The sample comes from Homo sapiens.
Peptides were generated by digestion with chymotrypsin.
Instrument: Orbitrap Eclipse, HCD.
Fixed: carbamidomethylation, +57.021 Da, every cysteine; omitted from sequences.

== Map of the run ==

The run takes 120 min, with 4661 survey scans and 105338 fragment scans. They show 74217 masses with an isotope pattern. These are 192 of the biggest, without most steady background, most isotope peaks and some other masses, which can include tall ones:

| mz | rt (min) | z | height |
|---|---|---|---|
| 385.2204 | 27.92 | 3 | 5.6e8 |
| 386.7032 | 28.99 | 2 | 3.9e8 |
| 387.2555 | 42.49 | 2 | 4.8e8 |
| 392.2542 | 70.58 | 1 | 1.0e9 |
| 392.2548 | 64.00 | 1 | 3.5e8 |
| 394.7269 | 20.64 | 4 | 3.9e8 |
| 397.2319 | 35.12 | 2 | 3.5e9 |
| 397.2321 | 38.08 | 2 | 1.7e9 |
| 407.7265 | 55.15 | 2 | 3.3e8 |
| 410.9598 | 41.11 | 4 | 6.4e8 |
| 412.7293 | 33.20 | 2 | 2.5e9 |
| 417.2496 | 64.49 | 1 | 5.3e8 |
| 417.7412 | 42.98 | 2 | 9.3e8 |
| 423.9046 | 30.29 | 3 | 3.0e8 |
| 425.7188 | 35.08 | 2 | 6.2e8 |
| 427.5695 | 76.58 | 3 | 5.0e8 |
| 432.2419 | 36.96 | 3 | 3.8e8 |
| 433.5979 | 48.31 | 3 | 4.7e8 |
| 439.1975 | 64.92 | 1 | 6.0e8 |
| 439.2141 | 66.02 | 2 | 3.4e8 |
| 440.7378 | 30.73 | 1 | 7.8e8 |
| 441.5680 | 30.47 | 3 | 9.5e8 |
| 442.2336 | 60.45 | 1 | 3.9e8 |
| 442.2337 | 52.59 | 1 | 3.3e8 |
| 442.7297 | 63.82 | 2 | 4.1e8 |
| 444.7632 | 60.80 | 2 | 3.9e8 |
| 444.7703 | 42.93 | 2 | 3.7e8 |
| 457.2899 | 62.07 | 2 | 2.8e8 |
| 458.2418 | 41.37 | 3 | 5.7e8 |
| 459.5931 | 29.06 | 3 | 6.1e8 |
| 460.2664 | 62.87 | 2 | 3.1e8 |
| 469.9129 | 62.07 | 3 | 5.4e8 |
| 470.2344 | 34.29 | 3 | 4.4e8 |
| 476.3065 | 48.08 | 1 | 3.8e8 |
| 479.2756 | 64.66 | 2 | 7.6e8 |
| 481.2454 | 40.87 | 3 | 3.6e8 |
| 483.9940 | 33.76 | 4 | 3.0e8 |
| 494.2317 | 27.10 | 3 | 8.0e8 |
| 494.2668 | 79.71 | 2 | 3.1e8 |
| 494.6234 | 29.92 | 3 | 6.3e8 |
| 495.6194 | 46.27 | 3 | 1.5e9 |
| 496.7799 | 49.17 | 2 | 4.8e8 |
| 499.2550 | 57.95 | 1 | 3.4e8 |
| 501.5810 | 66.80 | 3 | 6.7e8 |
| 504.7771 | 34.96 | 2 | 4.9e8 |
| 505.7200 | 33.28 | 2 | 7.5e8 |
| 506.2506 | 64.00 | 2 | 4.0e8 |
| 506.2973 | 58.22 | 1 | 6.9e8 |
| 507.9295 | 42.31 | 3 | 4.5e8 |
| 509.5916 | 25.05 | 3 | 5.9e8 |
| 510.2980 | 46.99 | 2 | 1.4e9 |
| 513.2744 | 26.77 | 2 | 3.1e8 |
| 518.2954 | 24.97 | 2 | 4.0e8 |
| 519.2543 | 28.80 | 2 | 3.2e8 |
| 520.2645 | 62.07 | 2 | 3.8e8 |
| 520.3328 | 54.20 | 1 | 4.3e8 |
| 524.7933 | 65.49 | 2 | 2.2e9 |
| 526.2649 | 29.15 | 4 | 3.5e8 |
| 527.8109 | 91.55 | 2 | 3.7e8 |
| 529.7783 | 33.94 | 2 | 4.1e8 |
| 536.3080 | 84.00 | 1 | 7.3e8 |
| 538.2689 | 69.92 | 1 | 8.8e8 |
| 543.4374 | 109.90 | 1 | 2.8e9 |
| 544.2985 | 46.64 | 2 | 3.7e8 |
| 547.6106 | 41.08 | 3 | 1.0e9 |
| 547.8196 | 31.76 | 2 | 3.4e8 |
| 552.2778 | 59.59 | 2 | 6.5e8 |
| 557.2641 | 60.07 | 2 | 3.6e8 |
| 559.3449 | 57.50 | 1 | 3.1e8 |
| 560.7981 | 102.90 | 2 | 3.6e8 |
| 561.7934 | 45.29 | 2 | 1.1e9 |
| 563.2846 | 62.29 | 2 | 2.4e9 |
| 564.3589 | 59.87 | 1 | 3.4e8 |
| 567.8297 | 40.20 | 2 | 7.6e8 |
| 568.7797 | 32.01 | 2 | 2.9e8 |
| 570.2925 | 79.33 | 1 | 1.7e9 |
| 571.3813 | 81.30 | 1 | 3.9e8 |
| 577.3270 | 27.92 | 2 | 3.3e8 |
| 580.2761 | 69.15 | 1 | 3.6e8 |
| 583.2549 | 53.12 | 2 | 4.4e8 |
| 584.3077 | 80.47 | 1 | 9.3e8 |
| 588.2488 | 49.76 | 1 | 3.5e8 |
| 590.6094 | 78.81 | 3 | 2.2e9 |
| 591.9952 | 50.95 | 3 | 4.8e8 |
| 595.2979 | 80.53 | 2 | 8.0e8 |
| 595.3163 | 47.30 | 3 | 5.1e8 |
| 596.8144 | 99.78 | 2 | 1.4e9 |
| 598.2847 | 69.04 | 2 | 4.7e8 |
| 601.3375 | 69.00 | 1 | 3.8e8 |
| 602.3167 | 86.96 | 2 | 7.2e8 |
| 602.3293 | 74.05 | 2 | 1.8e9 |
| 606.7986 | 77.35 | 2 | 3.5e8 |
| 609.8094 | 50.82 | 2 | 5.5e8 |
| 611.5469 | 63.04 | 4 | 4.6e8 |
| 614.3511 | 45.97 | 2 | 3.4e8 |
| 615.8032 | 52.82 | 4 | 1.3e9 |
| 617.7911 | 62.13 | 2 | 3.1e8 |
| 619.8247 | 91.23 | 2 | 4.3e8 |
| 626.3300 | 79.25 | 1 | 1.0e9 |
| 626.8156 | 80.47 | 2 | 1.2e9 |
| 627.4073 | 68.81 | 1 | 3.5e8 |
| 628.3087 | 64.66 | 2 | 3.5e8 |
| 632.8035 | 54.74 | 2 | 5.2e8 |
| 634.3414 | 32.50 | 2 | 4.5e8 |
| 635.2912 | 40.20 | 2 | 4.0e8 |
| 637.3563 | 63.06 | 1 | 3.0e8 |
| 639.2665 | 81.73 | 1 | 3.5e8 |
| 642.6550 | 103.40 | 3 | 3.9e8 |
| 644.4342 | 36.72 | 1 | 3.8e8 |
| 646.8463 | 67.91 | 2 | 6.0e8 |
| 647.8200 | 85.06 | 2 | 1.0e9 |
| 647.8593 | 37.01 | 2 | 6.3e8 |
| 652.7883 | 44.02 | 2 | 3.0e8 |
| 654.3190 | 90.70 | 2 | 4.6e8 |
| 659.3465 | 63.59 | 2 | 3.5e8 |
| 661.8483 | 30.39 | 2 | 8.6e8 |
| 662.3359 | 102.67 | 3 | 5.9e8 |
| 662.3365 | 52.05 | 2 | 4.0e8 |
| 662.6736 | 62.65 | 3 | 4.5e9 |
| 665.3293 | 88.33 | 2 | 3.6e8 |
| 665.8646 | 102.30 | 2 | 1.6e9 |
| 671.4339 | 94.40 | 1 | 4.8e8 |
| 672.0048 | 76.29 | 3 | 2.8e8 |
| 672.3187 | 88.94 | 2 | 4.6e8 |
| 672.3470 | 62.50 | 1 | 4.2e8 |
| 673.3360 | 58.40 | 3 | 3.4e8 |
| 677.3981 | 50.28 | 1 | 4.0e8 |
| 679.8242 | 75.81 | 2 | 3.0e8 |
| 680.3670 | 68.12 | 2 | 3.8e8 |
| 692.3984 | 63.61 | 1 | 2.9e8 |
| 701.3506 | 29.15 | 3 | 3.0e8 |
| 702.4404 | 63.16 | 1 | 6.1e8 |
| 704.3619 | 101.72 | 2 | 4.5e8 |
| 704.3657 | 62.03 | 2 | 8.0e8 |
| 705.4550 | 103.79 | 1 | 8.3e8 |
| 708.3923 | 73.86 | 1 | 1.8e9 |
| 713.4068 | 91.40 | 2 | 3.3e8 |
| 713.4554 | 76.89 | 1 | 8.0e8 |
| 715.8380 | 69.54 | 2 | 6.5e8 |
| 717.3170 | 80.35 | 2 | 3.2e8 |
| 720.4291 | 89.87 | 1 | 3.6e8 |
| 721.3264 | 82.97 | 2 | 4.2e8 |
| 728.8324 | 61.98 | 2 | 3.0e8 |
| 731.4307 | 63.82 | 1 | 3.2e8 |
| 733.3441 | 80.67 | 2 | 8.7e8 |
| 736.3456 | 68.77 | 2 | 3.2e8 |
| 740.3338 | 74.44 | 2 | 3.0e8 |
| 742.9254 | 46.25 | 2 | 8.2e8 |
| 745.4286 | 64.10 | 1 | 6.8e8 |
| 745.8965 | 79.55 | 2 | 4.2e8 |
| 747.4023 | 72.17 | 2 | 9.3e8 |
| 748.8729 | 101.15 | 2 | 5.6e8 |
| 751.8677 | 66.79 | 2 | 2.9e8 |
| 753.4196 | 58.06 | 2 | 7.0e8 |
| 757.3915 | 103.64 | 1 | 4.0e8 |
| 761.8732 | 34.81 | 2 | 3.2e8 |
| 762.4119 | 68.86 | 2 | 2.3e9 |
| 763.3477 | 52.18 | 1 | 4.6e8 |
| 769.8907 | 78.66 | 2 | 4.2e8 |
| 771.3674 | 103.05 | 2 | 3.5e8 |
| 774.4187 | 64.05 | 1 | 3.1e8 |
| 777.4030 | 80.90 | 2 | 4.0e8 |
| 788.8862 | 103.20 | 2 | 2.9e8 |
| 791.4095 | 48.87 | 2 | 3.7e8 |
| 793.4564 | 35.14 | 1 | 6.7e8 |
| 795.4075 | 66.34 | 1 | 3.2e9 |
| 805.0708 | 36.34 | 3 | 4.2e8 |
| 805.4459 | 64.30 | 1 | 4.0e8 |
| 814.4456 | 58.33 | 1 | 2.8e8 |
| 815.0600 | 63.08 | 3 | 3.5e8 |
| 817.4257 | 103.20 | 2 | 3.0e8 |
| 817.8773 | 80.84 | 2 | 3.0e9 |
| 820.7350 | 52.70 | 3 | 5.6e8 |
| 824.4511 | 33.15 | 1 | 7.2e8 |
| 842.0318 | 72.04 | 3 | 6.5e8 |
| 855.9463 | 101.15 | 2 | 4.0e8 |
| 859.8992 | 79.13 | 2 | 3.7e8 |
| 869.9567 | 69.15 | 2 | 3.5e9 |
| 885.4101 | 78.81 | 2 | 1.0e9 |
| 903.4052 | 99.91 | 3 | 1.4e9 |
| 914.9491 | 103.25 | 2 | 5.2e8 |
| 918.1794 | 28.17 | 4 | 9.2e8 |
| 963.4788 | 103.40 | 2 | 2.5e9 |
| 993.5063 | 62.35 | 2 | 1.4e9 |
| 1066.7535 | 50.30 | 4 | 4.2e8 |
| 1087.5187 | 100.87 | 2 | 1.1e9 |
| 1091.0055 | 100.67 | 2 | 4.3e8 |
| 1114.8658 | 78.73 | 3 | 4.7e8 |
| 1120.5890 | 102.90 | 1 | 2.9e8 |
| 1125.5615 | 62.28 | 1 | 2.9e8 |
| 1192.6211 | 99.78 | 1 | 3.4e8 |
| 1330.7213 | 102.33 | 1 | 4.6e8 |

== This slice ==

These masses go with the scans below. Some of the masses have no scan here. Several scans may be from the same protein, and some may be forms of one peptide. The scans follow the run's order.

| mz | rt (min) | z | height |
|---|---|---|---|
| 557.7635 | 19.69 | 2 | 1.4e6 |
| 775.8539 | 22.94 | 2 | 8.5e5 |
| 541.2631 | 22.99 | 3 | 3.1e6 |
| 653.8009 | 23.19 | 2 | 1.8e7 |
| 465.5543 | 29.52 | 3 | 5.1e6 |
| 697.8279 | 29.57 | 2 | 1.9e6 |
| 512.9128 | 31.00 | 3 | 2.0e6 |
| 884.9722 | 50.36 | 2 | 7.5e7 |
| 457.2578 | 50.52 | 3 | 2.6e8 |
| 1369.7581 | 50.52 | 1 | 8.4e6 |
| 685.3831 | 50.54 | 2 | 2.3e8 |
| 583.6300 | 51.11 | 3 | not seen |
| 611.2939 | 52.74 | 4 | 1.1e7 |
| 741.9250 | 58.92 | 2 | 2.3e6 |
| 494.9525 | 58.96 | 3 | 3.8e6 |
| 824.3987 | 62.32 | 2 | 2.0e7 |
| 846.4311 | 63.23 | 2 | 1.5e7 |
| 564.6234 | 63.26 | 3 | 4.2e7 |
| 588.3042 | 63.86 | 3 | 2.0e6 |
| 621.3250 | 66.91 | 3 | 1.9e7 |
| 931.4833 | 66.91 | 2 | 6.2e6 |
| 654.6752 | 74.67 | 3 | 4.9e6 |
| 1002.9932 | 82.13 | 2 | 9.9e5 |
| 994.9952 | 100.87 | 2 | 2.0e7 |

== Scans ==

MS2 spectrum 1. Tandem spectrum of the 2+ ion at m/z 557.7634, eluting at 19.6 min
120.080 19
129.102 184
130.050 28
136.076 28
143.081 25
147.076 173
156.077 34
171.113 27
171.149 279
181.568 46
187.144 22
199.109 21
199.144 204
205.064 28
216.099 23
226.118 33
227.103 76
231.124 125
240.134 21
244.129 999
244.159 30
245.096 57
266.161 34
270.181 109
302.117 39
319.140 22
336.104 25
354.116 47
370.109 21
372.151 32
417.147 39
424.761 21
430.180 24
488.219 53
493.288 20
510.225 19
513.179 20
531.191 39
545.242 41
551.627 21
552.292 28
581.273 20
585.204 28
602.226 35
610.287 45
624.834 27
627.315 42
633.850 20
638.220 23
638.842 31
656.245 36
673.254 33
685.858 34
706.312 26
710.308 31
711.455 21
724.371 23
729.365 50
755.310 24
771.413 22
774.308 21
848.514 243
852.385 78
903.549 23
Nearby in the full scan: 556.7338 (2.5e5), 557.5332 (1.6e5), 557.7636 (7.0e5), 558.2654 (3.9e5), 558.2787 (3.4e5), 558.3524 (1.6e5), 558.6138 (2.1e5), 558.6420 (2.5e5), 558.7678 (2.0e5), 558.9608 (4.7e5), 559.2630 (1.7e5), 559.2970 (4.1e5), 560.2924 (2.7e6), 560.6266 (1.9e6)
Peak labels:
130.05	y1-NH3
143.08	internal AA
147.08	y1
171.11	internal VA
171.15	a2
199.14	b2
226.12	y2-H2O
227.10	y2-NH3
244.13	y2
245.10	internal PM[+15.9949]
270.18	b3
302.12	internal GPM[+15.9949]
372.15	internal AAND
417.15	internal DGPM[+15.9949]
488.22	y4
545.24	y5
610.29	b7-NH3
627.32	b7
710.31	y7-CH4SO
724.37	b8
774.31	y7
852.39	y9-CH4SO
Ranked matches:
1. VVAANDGPM[+15.9949]PQ: high
2. VVAANDGP[+15.9949]MPQ: very low
The peaks do not settle the modification site.
From: Elongation factor Tu, mitochondrial (TUFM, P49411)

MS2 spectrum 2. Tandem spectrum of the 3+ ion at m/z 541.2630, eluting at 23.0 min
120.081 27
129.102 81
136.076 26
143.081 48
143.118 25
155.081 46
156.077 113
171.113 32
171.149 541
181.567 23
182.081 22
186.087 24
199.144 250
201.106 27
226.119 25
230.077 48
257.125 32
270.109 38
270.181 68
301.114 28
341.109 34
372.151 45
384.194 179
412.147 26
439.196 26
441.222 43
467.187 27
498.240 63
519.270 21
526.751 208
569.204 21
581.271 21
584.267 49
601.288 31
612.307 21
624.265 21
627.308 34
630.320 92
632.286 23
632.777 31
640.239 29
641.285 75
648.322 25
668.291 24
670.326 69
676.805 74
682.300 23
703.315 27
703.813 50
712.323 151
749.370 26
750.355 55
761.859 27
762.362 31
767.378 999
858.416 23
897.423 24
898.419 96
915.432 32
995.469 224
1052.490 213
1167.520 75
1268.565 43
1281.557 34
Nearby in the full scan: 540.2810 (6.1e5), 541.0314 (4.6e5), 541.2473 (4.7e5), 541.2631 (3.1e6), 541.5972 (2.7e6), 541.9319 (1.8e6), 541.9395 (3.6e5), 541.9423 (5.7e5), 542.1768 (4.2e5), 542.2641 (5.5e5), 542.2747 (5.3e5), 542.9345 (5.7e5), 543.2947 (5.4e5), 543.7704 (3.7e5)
Against scan 1, the neutral mass is about 507.25 Da heavier. Recurring here: that scan's b2, b3 and b7. Shifted by that mass: scan 1's y4 to 995.47 (y8 here), y5 to 1052.49 (y9 here), y7 to 1281.56 (y11 here).
Peak labels:
143.08	internal AA
143.12	internal VA-CO
155.08	internal GP
156.08	y1
171.11	internal VA
171.15	a2
186.09	internal AN
199.14	b2
226.12	internal PQ
230.08	internal ND
257.13	internal AAN
270.11	internal DGP
270.18	b3
301.11	internal AND
372.15	internal AAND
384.19	y6++
441.22	y3
498.24	y8++
526.75	y9++
584.27	y10++
612.31	internal PQTRE
627.31	b7
632.29	y11-H2O++
632.78	y11-NH3++
641.29	y11++
668.29	y12-NH3++
670.33	y5
676.81	y12++
703.32	y13-H2O++
703.81	y13-NH3++
712.32	y13++
749.37	y6-H2O
750.36	y6-NH3
761.86	y14++
762.36	y14++ M+1
767.38	y6
898.42	y7
995.47	y8
1052.49	y9
1167.52	y10
1281.56	y11
Ranked matches:
1. VVAANDGPMPQTREH: very high
From: Elongation factor Tu, mitochondrial (TUFM, P49411)

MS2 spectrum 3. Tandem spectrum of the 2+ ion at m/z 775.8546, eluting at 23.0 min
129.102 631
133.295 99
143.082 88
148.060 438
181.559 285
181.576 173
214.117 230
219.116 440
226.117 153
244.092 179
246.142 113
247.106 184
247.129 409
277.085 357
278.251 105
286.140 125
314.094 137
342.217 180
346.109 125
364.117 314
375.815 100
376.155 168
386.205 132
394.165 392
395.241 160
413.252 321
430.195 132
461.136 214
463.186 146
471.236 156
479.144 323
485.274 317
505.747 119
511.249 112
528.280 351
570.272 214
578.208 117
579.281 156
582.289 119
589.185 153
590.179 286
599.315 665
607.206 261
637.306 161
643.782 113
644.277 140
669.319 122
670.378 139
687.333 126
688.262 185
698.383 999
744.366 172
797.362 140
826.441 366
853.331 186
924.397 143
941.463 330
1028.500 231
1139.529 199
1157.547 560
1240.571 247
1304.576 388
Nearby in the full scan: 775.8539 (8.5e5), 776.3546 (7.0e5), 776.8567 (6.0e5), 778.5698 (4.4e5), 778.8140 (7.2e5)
Peak labels:
148.06	y1
214.12	b2
244.09	internal QD
247.13	y2
277.09	internal EM[+15.9949]
286.14	internal DAV
342.22	b3
346.11	internal SEM[+15.9949]-H2O
364.12	internal SEM[+15.9949]
376.16	y3-H2O
386.21	internal KADA
394.17	y3
395.24	b4-H2O
413.25	b4
430.20	internal VQDS
463.19	internal SEM[+15.9949]V
471.24	b9++
479.14	internal DSEM[+15.9949]
505.75	b10-H2O++
511.25	b5-NH3
528.28	b5
570.27	b11-H2O++
579.28	b11++
582.29	b6-NH3
599.32	b6
643.78	b12-H2O++
644.28	b12-NH3++
698.38	b7
826.44	b8
853.33	y7
941.46	b9
1028.50	b10
1139.53	b11-H2O
1157.55	b11
1304.58	b12
Ranked matches:
1. VNKADAVQDSEM[+15.9949]VE: very high
From: Elongation factor Tu, mitochondrial (TUFM, P49411)

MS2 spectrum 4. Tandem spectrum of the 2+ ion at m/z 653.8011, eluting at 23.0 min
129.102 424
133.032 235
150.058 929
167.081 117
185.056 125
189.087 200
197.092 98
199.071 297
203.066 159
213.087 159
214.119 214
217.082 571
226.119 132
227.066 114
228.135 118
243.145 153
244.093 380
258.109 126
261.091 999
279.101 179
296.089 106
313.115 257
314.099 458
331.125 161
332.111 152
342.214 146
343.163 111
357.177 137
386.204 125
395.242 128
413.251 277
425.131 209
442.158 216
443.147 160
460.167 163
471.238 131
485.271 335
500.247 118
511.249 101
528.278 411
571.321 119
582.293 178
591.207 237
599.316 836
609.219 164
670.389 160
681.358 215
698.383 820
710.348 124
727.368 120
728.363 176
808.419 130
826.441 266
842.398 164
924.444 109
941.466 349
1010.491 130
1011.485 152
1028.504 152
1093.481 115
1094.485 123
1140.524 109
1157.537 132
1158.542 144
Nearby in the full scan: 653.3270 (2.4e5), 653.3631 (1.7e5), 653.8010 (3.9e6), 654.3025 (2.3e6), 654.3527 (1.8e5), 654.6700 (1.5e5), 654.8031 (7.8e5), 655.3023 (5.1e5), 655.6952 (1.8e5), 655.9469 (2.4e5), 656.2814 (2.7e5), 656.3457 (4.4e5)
Against scan 3, this peptide measures about 244.11 Da lighter. Recurring here: that scan's b5, b6, b7, b8, b9, b9++, b10 and b11. Moved by the same mass: that scan's y3 to 150.06 (y1 here), y7 to 609.22 (y5 here).
Peak labels:
150.06	y1
185.06	internal DS-H2O
189.09	internal SE-CO
197.09	b2-NH3
199.07	internal SE-H2O
203.07	internal DS
214.12	b2
217.08	internal SE
228.14	internal VQ
243.15	internal NK
244.09	internal QD
258.11	internal ADA
261.09	y2-H2O
279.10	y2
313.12	internal QDS-H2O
314.10	internal DSE-H2O
331.13	internal QDS
332.11	internal DSE
342.21	b3
343.16	internal VQD
357.18	internal ADAV
386.20	internal KADA
395.24	b4-H2O
413.25	b4
460.17	internal QDSE
471.24	b9++
511.25	b5-NH3
528.28	b5
571.32	a6
582.29	b6-NH3
591.21	y5-H2O
599.32	b6
609.22	y5
670.39	a7
681.36	b7-NH3
698.38	b7
826.44	b8
924.44	b9-NH3
941.47	b9
1010.49	b10-H2O
1011.49	b10-H2O M+1
1028.50	b10
1093.48	y10
1094.49	y10 M+1
1140.52	b11-NH3
1157.54	b11
1158.54	b11 M+1
Ranked matches:
1. VNKADAVQDSEM: very high
From: Elongation factor Tu, mitochondrial (TUFM, P49411)

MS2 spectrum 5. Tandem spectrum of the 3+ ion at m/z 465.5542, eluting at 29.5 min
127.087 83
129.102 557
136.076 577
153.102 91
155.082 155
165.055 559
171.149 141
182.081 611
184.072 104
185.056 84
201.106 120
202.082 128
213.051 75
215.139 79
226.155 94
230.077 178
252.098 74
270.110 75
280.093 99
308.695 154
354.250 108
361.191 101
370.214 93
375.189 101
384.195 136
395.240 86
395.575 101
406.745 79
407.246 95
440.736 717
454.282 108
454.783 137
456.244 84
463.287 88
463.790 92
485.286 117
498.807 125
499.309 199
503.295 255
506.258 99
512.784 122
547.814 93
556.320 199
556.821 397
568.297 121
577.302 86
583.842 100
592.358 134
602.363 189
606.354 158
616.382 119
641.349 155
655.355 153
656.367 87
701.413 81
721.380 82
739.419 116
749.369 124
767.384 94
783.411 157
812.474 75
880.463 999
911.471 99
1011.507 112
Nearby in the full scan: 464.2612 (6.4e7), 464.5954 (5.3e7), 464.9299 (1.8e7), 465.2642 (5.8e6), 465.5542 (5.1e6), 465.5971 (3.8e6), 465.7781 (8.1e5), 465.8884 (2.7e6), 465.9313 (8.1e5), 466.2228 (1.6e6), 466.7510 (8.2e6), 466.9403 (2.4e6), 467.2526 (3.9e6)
Peak labels:
202.08	a2
213.05	b2-NH3
230.08	b2
270.11	internal DGP
440.74	y7++
506.26	y8++
655.36	y5
749.37	internal PQTREH
783.41	y6
880.46	y7
1011.51	y8
Ranked matches:
1. NDGPMPQTREHL: high
From: Elongation factor Tu, mitochondrial (TUFM, P49411)

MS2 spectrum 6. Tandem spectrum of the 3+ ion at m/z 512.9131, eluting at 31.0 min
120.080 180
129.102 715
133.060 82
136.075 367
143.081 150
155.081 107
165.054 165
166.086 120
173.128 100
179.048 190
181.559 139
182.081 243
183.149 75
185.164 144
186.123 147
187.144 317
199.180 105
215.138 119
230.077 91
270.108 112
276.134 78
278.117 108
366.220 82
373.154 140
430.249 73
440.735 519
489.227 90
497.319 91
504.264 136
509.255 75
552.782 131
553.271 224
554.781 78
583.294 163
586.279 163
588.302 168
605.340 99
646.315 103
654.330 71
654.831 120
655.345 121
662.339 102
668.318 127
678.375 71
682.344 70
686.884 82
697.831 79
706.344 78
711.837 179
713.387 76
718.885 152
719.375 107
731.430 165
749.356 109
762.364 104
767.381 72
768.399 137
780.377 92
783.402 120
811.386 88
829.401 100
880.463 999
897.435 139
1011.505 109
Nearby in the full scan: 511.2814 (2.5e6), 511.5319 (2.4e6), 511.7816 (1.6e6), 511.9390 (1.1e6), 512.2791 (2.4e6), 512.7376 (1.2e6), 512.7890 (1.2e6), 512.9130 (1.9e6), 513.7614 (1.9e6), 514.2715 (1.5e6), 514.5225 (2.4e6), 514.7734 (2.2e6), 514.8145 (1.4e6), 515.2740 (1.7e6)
Relative to scan 5, the neutral mass is about 142.08 Da heavier. Recurring here: that scan's y5, y6, y7, y7++ and y8.
Peak labels:
143.08	b2
270.11	internal DGP
440.74	y7++
554.78	y9++
583.29	y10++
655.35	y5
697.83	y12++
783.40	y6
880.46	y7
1011.51	y8
Ranked matches:
1. AANDGPMPQTREHL: very high
From: Elongation factor Tu, mitochondrial (TUFM, P49411)

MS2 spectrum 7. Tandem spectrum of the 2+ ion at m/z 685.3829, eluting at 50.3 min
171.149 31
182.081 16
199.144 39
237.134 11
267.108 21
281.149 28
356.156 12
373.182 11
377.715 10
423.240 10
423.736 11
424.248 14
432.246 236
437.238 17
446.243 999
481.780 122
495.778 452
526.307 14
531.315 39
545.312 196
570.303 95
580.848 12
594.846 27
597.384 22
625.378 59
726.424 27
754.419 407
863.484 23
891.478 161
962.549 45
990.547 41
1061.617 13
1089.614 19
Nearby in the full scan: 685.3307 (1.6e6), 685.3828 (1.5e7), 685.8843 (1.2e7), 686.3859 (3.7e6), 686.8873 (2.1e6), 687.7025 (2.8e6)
Peak labels:
171.15	internal VV-CO
182.08	y1
199.14	internal VV
237.13	internal HV
267.11	internal EH
281.15	y2
377.72	b7++
437.24	b8-H2O++
446.24	b8++
495.78	b9++
526.31	b5
545.31	b10++
594.85	b11++
597.38	a6
625.38	b6
726.42	a7
754.42	b7
863.48	a8
891.48	b8
962.55	a9
990.55	b9
1061.62	a10
1089.61	b10
Ranked matches:
1. ARQIGVEHVVVY: very high
From: Elongation factor Tu, mitochondrial (TUFM, P49411)

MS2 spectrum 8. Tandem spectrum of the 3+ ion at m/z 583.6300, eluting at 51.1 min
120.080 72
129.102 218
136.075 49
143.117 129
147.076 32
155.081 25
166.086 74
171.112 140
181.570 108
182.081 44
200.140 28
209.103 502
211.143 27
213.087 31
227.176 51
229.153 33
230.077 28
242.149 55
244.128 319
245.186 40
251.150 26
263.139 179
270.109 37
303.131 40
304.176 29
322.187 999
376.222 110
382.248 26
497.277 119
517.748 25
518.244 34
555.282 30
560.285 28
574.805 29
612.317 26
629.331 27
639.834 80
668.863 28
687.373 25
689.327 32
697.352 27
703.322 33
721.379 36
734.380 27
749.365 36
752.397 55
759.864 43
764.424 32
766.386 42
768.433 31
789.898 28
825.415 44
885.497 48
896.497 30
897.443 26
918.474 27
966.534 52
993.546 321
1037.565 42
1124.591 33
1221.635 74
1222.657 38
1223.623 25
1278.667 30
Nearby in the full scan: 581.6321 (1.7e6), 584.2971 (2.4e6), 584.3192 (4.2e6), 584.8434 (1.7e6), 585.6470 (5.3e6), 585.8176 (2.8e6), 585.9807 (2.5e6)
Peak labels:
143.12	a2
171.11	b2
227.18	y2-H2O
242.15	b3
245.19	y2
270.11	internal DGP
382.25	y3
497.28	y8++
639.83	y11++
697.35	y12++
749.37	internal PQTREH
768.43	y6
789.90	y14++
825.42	y15++
896.50	y7
993.55	y8
1124.59	y9
1221.64	y10
1278.67	y11
Ranked matches:
1. VAANDGPMPQTREHLL: very high
From: Elongation factor Tu, mitochondrial (TUFM, P49411)

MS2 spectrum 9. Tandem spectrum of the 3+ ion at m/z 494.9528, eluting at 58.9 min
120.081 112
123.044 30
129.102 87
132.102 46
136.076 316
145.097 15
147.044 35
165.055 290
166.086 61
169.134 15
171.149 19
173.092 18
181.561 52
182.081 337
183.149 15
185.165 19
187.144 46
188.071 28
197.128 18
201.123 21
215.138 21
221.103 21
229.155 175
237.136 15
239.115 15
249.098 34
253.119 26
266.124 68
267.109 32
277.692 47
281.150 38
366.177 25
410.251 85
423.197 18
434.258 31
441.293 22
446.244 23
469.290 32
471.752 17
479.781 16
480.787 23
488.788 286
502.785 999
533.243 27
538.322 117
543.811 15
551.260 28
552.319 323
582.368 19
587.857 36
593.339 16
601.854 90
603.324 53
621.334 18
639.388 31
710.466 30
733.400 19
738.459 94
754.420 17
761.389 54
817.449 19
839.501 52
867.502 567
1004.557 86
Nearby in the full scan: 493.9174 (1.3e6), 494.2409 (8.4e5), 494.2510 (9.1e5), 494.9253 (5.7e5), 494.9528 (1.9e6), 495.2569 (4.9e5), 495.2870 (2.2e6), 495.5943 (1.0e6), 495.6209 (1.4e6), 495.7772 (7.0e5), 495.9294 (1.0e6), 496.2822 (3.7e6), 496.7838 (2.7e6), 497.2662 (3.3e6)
Compared with scan 7, the neutral mass is about 113.09 Da heavier. Shared peaks include scan 7's y1 and y2. Shifted by that mass, divided by the ion's charge: scan 7's b5 to 639.39 (b6 here), b6 to 738.46 (b7 here), b7 to 867.50 (b8 here), b7++ to 434.26 (b8++ here), b8 to 1004.56 (b9 here).
Peak labels:
136.08	imm(Y)
182.08	y1
237.14	internal HV
239.12	internal EH-CO
249.10	internal EH-H2O
267.11	internal EH
281.15	y2
366.18	internal VEH
423.20	internal GVEH
434.26	b8++
441.29	a4
469.29	b4
502.79	b9++
543.81	b10-NH3++
552.32	b10++
582.37	b5
593.34	b11-NH3++
601.85	b11++
639.39	b6
710.47	a7
738.46	b7
867.50	b8
1004.56	b9
Ranked matches:
1. LARQIGVEHVVVY: very high
From: Elongation factor Tu, mitochondrial (TUFM, P49411)

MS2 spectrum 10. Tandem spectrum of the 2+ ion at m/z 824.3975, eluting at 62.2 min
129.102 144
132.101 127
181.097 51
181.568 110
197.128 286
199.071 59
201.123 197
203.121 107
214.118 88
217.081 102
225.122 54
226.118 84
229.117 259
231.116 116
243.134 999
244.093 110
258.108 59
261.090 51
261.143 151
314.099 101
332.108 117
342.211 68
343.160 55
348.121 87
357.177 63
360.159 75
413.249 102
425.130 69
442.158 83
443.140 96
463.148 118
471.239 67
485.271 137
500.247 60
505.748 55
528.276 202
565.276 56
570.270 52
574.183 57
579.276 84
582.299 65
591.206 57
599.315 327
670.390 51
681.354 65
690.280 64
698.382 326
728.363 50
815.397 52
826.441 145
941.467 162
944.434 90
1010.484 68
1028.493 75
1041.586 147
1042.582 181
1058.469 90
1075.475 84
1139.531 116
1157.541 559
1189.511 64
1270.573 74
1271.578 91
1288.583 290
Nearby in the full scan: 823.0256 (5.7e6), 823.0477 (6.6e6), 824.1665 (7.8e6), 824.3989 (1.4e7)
Against scan 4, this peptide measures about 341.19 Da heavier. Shared peaks include that scan's b5, b6, b7, b8, b9, b9++, b10 and b11.
Peak labels:
132.10	y1
199.07	internal SE-H2O
201.12	internal VE-CO
203.12	internal MV-CO
214.12	b2
217.08	internal SE
229.12	internal VE
231.12	internal MV
243.13	y2-H2O
244.09	internal QD
258.11	internal ADA
261.09	internal EM
261.14	y2
314.10	internal DSE-H2O
332.11	internal DSE
342.21	b3
343.16	internal VQD
348.12	internal SEM
357.18	internal ADAV
360.16	internal EMV
413.25	b4
463.15	internal DSEM
471.24	b9++
505.75	b10-H2O++
528.28	b5
570.27	b11-H2O++
579.28	b11++
599.32	b6
670.39	a7
681.35	b7-NH3
698.38	b7
815.40	precursor-H2O++
826.44	b8
941.47	b9
1010.48	b10-H2O
1028.49	b10
1139.53	b11-H2O
1157.54	b11
1270.57	b12-H2O
1271.58	b12-H2O M+1
1288.58	b12
Ranked matches:
1. VNKADAVQDSEMVEL: very high
From: Elongation factor Tu, mitochondrial (TUFM, P49411)

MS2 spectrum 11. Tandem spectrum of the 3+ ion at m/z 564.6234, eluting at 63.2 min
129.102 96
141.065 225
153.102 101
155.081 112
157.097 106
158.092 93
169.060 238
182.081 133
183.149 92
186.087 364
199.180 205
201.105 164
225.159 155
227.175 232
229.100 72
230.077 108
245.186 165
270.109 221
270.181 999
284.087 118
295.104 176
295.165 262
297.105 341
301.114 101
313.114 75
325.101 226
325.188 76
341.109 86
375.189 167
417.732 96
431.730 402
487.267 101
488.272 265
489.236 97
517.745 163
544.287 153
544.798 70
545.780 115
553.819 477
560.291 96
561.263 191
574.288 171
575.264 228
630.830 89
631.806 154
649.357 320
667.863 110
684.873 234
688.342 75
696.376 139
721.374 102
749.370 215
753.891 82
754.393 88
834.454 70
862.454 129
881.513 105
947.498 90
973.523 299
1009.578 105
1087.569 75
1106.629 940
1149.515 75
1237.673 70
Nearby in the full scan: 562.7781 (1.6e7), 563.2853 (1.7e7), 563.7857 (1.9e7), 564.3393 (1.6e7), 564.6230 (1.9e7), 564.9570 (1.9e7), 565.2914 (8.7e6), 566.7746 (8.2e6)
Peak labels:
158.09	a2
169.06	b2-NH3
186.09	b2
227.18	y2-H2O
245.19	y2
270.11	internal DGP
284.09	b3-NH3
301.11	b3
341.11	b4-NH3
553.82	y9++
667.86	y11++
696.38	y12++
749.37	internal PQTREH
753.89	y13++
754.39	y13++ M+1
881.51	y7
1009.58	y8
1106.63	y9
1237.67	y10
Ranked matches:
1. ANDGPMPQTREHLLL: very high
From: Elongation factor Tu, mitochondrial (TUFM, P49411)

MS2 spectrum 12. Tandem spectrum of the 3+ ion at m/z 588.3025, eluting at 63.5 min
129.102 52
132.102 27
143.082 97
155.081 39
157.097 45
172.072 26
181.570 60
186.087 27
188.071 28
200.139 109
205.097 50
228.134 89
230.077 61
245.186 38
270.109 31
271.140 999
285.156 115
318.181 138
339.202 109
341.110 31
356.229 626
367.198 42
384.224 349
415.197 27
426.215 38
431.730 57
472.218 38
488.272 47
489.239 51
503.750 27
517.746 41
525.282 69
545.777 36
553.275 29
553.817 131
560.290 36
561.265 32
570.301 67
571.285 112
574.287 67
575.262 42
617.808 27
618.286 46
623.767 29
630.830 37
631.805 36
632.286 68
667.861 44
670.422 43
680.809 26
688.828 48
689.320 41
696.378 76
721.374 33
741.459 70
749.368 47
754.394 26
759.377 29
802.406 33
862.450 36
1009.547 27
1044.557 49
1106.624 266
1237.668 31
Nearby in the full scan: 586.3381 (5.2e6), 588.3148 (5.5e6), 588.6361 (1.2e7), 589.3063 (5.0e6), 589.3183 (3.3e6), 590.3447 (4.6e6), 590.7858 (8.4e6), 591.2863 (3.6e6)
Relative to scan 11, the neutral mass is about 71.04 Da heavier. The peaks in common include that scan's y2, y9, y9++, y10, y11++ and y12++.
Peak labels:
132.10	y1
143.08	b2
245.19	y2
553.82	y9++
561.27	b11-H2O++
667.86	y11++
696.38	y12++
802.41	y14-NH3++
1106.62	y9
1237.67	y10
Ranked matches:
1. AANDGPMPQTREHLLL: high
From: Elongation factor Tu, mitochondrial (TUFM, P49411)

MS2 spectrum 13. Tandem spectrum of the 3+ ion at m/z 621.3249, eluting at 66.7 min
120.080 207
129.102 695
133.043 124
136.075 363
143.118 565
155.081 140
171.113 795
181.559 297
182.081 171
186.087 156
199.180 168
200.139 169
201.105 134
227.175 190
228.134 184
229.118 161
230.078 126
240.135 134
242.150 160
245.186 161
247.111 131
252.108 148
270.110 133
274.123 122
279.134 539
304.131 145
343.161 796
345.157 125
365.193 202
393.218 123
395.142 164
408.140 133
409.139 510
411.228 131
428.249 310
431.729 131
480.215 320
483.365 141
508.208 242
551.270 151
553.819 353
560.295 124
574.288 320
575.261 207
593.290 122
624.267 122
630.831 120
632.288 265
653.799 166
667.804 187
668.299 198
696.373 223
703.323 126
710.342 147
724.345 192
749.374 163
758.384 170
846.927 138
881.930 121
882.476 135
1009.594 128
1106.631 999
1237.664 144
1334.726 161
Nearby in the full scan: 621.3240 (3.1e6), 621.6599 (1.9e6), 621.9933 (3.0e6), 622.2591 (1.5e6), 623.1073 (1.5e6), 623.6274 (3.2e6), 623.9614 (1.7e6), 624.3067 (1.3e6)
Relative to scan 12, the neutral mass is about 99.07 Da heavier. Recurring here: scan 12's y2, y9, y9++, y10 and y12++. Shifted by that mass: that scan's b2 to 242.15 (b3 here).
Peak labels:
143.12	a2
171.11	b2
227.18	y2-H2O
242.15	b3
245.19	y2
270.11	internal DGP
553.82	y9++
696.37	y12++
1106.63	y9
1237.66	y10
1334.73	y11
Ranked matches:
1. VAANDGPMPQTREHLLL: very high
From: Elongation factor Tu, mitochondrial (TUFM, P49411)

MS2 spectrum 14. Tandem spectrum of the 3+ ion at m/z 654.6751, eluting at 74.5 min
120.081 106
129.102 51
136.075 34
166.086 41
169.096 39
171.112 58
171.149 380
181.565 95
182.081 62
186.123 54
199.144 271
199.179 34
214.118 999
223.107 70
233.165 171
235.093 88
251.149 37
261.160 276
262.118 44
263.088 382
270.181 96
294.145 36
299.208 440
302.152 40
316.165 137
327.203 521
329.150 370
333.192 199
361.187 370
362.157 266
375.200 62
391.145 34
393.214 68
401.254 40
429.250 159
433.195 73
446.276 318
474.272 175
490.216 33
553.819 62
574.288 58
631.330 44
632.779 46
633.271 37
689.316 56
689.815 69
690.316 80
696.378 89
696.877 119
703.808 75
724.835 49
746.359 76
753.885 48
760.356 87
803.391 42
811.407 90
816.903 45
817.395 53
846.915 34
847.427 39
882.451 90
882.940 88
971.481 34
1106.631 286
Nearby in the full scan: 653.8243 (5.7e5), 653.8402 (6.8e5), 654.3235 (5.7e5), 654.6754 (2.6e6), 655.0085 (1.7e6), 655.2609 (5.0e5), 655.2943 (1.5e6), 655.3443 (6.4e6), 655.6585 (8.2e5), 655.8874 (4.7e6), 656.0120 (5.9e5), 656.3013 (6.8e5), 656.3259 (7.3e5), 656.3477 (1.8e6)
Relative to scan 13, the neutral mass is about 100.05 Da heavier. The peaks in common include scan 13's y9, y9++ and y12++.
Peak labels:
171.15	a2
199.14	b2
270.18	b3
553.82	y9++
696.38	y12++
696.88	y12++ M+1
753.89	y13++
811.41	y14++
846.92	y15++
1106.63	y9
Ranked matches:
1. VVAAN[+0.9840]DGPMPQTREHLLL: high
From: Elongation factor Tu, mitochondrial (TUFM, P49411)

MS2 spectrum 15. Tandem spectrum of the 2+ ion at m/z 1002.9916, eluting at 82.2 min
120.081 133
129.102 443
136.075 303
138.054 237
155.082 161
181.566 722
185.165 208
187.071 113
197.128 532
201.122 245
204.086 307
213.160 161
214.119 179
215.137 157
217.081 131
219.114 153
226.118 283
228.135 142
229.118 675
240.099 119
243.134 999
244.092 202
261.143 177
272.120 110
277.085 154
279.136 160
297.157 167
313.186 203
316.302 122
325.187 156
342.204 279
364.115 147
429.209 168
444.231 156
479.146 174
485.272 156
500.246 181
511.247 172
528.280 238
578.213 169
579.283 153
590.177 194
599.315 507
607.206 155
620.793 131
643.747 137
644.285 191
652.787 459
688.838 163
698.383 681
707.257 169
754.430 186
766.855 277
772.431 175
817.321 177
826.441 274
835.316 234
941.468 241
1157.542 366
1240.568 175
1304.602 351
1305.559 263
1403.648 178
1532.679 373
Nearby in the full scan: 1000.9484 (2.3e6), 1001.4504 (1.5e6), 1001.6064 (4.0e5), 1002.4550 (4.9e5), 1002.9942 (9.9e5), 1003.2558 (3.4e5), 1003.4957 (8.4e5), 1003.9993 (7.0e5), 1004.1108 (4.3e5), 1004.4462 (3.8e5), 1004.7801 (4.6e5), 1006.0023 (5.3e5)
Compared with scan 3, this peptide measures about 454.27 Da heavier. The peaks in common include that scan's b5, b6, b7, b8, b9, b11, b11++ and b12.
Peak labels:
214.12	b2
243.13	y2-H2O
261.14	y2
325.19	b3-NH3
342.20	y3-H2O
364.12	internal SEM[+15.9949]
429.21	internal NKAD
479.15	internal DSEM[+15.9949]
511.25	b5-NH3
528.28	b5
579.28	b11++
599.32	b6
644.29	b12-NH3++
652.79	b12++
698.38	b7
766.86	b14++
826.44	b8
941.47	b9
1157.54	b11
1304.60	b12
1403.65	b13
1532.68	b14
Ranked matches:
1. VNKADAVQDSEM[+15.9949]VELVEL: very high
From: Elongation factor Tu, mitochondrial (TUFM, P49411)

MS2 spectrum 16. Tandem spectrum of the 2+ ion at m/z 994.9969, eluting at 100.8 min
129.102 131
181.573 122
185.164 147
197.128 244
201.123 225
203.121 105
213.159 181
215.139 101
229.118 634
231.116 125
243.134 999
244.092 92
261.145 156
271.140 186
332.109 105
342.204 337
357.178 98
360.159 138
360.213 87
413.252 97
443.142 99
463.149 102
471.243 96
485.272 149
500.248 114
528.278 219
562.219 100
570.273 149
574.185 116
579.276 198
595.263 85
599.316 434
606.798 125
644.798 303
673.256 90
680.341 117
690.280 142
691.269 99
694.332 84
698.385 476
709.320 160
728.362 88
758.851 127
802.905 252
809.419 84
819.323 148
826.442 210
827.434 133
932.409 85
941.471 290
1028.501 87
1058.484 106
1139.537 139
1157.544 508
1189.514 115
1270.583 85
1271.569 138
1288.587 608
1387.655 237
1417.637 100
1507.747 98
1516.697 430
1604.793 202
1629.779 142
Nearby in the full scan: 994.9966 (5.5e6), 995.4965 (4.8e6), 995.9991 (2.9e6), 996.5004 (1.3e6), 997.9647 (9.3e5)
Relative to scan 15, the neutral mass is about 15.99 Da lighter. The peaks in common include scan 15's b5, b6, b7, b8, b9, b11, b11++ and y2. Moved by the same mass, divided by the ion's charge: that scan's b12 to 1288.59, b12++ to 644.80, b13 to 1387.66, b14 to 1516.70, b14++ to 758.85.
Peak labels:
185.16	internal LV-CO
201.12	internal VE-CO
203.12	internal MV-CO
213.16	internal LV
229.12	internal VE
231.12	internal MV
243.13	y2-H2O
244.09	internal QD
261.15	y2
332.11	internal DSE
342.20	y3-H2O
357.18	internal ADAV
360.16	internal EMV
360.21	y3
413.25	b4
463.15	internal DSEM
471.24	b9++
528.28	b5
570.27	b11-H2O++
579.28	b11++
599.32	b6
644.80	b12++
694.33	b13++
698.39	b7
758.85	b14++
809.42	b8-NH3
826.44	b8
941.47	b9
1028.50	b10
1139.54	b11-H2O
1157.54	b11
1270.58	b12-H2O
1271.57	b12-NH3
1288.59	b12
1387.66	b13
1516.70	b14
1629.78	b15
Ranked matches:
1. VNKADAVQDSEMVELVEL: very high
From: Elongation factor Tu, mitochondrial (TUFM, P49411)

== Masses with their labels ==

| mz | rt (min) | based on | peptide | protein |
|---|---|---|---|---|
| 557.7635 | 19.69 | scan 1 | VVAANDGPM[+15.9949]PQ (site uncertain) | TUFM |
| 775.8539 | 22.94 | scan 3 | VNKADAVQDSEM[+15.9949]VE | TUFM |
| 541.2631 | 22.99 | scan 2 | VVAANDGPMPQTREH | TUFM |
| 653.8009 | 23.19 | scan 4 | VNKADAVQDSEM | TUFM |
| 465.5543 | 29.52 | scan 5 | NDGPMPQTREHL | TUFM |
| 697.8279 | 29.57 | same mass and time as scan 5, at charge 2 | NDGPMPQTREHL | TUFM |
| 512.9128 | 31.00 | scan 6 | AANDGPMPQTREHL | TUFM |
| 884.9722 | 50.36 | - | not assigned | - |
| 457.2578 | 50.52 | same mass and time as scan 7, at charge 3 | ARQIGVEHVVVY | TUFM |
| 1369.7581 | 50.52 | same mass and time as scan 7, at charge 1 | ARQIGVEHVVVY | TUFM |
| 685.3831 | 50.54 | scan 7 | ARQIGVEHVVVY | TUFM |
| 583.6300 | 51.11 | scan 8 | VAANDGPMPQTREHLL | TUFM |
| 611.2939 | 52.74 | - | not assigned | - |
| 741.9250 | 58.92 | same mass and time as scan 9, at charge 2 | LARQIGVEHVVVY | TUFM |
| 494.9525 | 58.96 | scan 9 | LARQIGVEHVVVY | TUFM |
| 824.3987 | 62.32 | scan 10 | VNKADAVQDSEMVEL | TUFM |
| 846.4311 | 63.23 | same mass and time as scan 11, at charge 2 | ANDGPMPQTREHLLL | TUFM |
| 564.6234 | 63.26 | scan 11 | ANDGPMPQTREHLLL | TUFM |
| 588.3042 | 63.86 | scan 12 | AANDGPMPQTREHLLL | TUFM |
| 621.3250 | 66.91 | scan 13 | VAANDGPMPQTREHLLL | TUFM |
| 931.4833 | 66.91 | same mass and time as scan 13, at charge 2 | VAANDGPMPQTREHLLL | TUFM |
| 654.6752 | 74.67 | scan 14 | VVAAN[+0.9840]DGPMPQTREHLLL | TUFM |
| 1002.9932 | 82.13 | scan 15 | VNKADAVQDSEM[+15.9949]VELVEL | TUFM |
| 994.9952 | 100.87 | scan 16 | VNKADAVQDSEMVELVEL | TUFM |

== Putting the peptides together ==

- Scans 1, 2, 3, 4, 5, 6, 7, 8, 9, 10, 11, 12, 13, 14, 15 and 16: 15 peptides of Elongation factor Tu, mitochondrial (TUFM, P49411). These scans cover residues 153-200 of its 455 residues.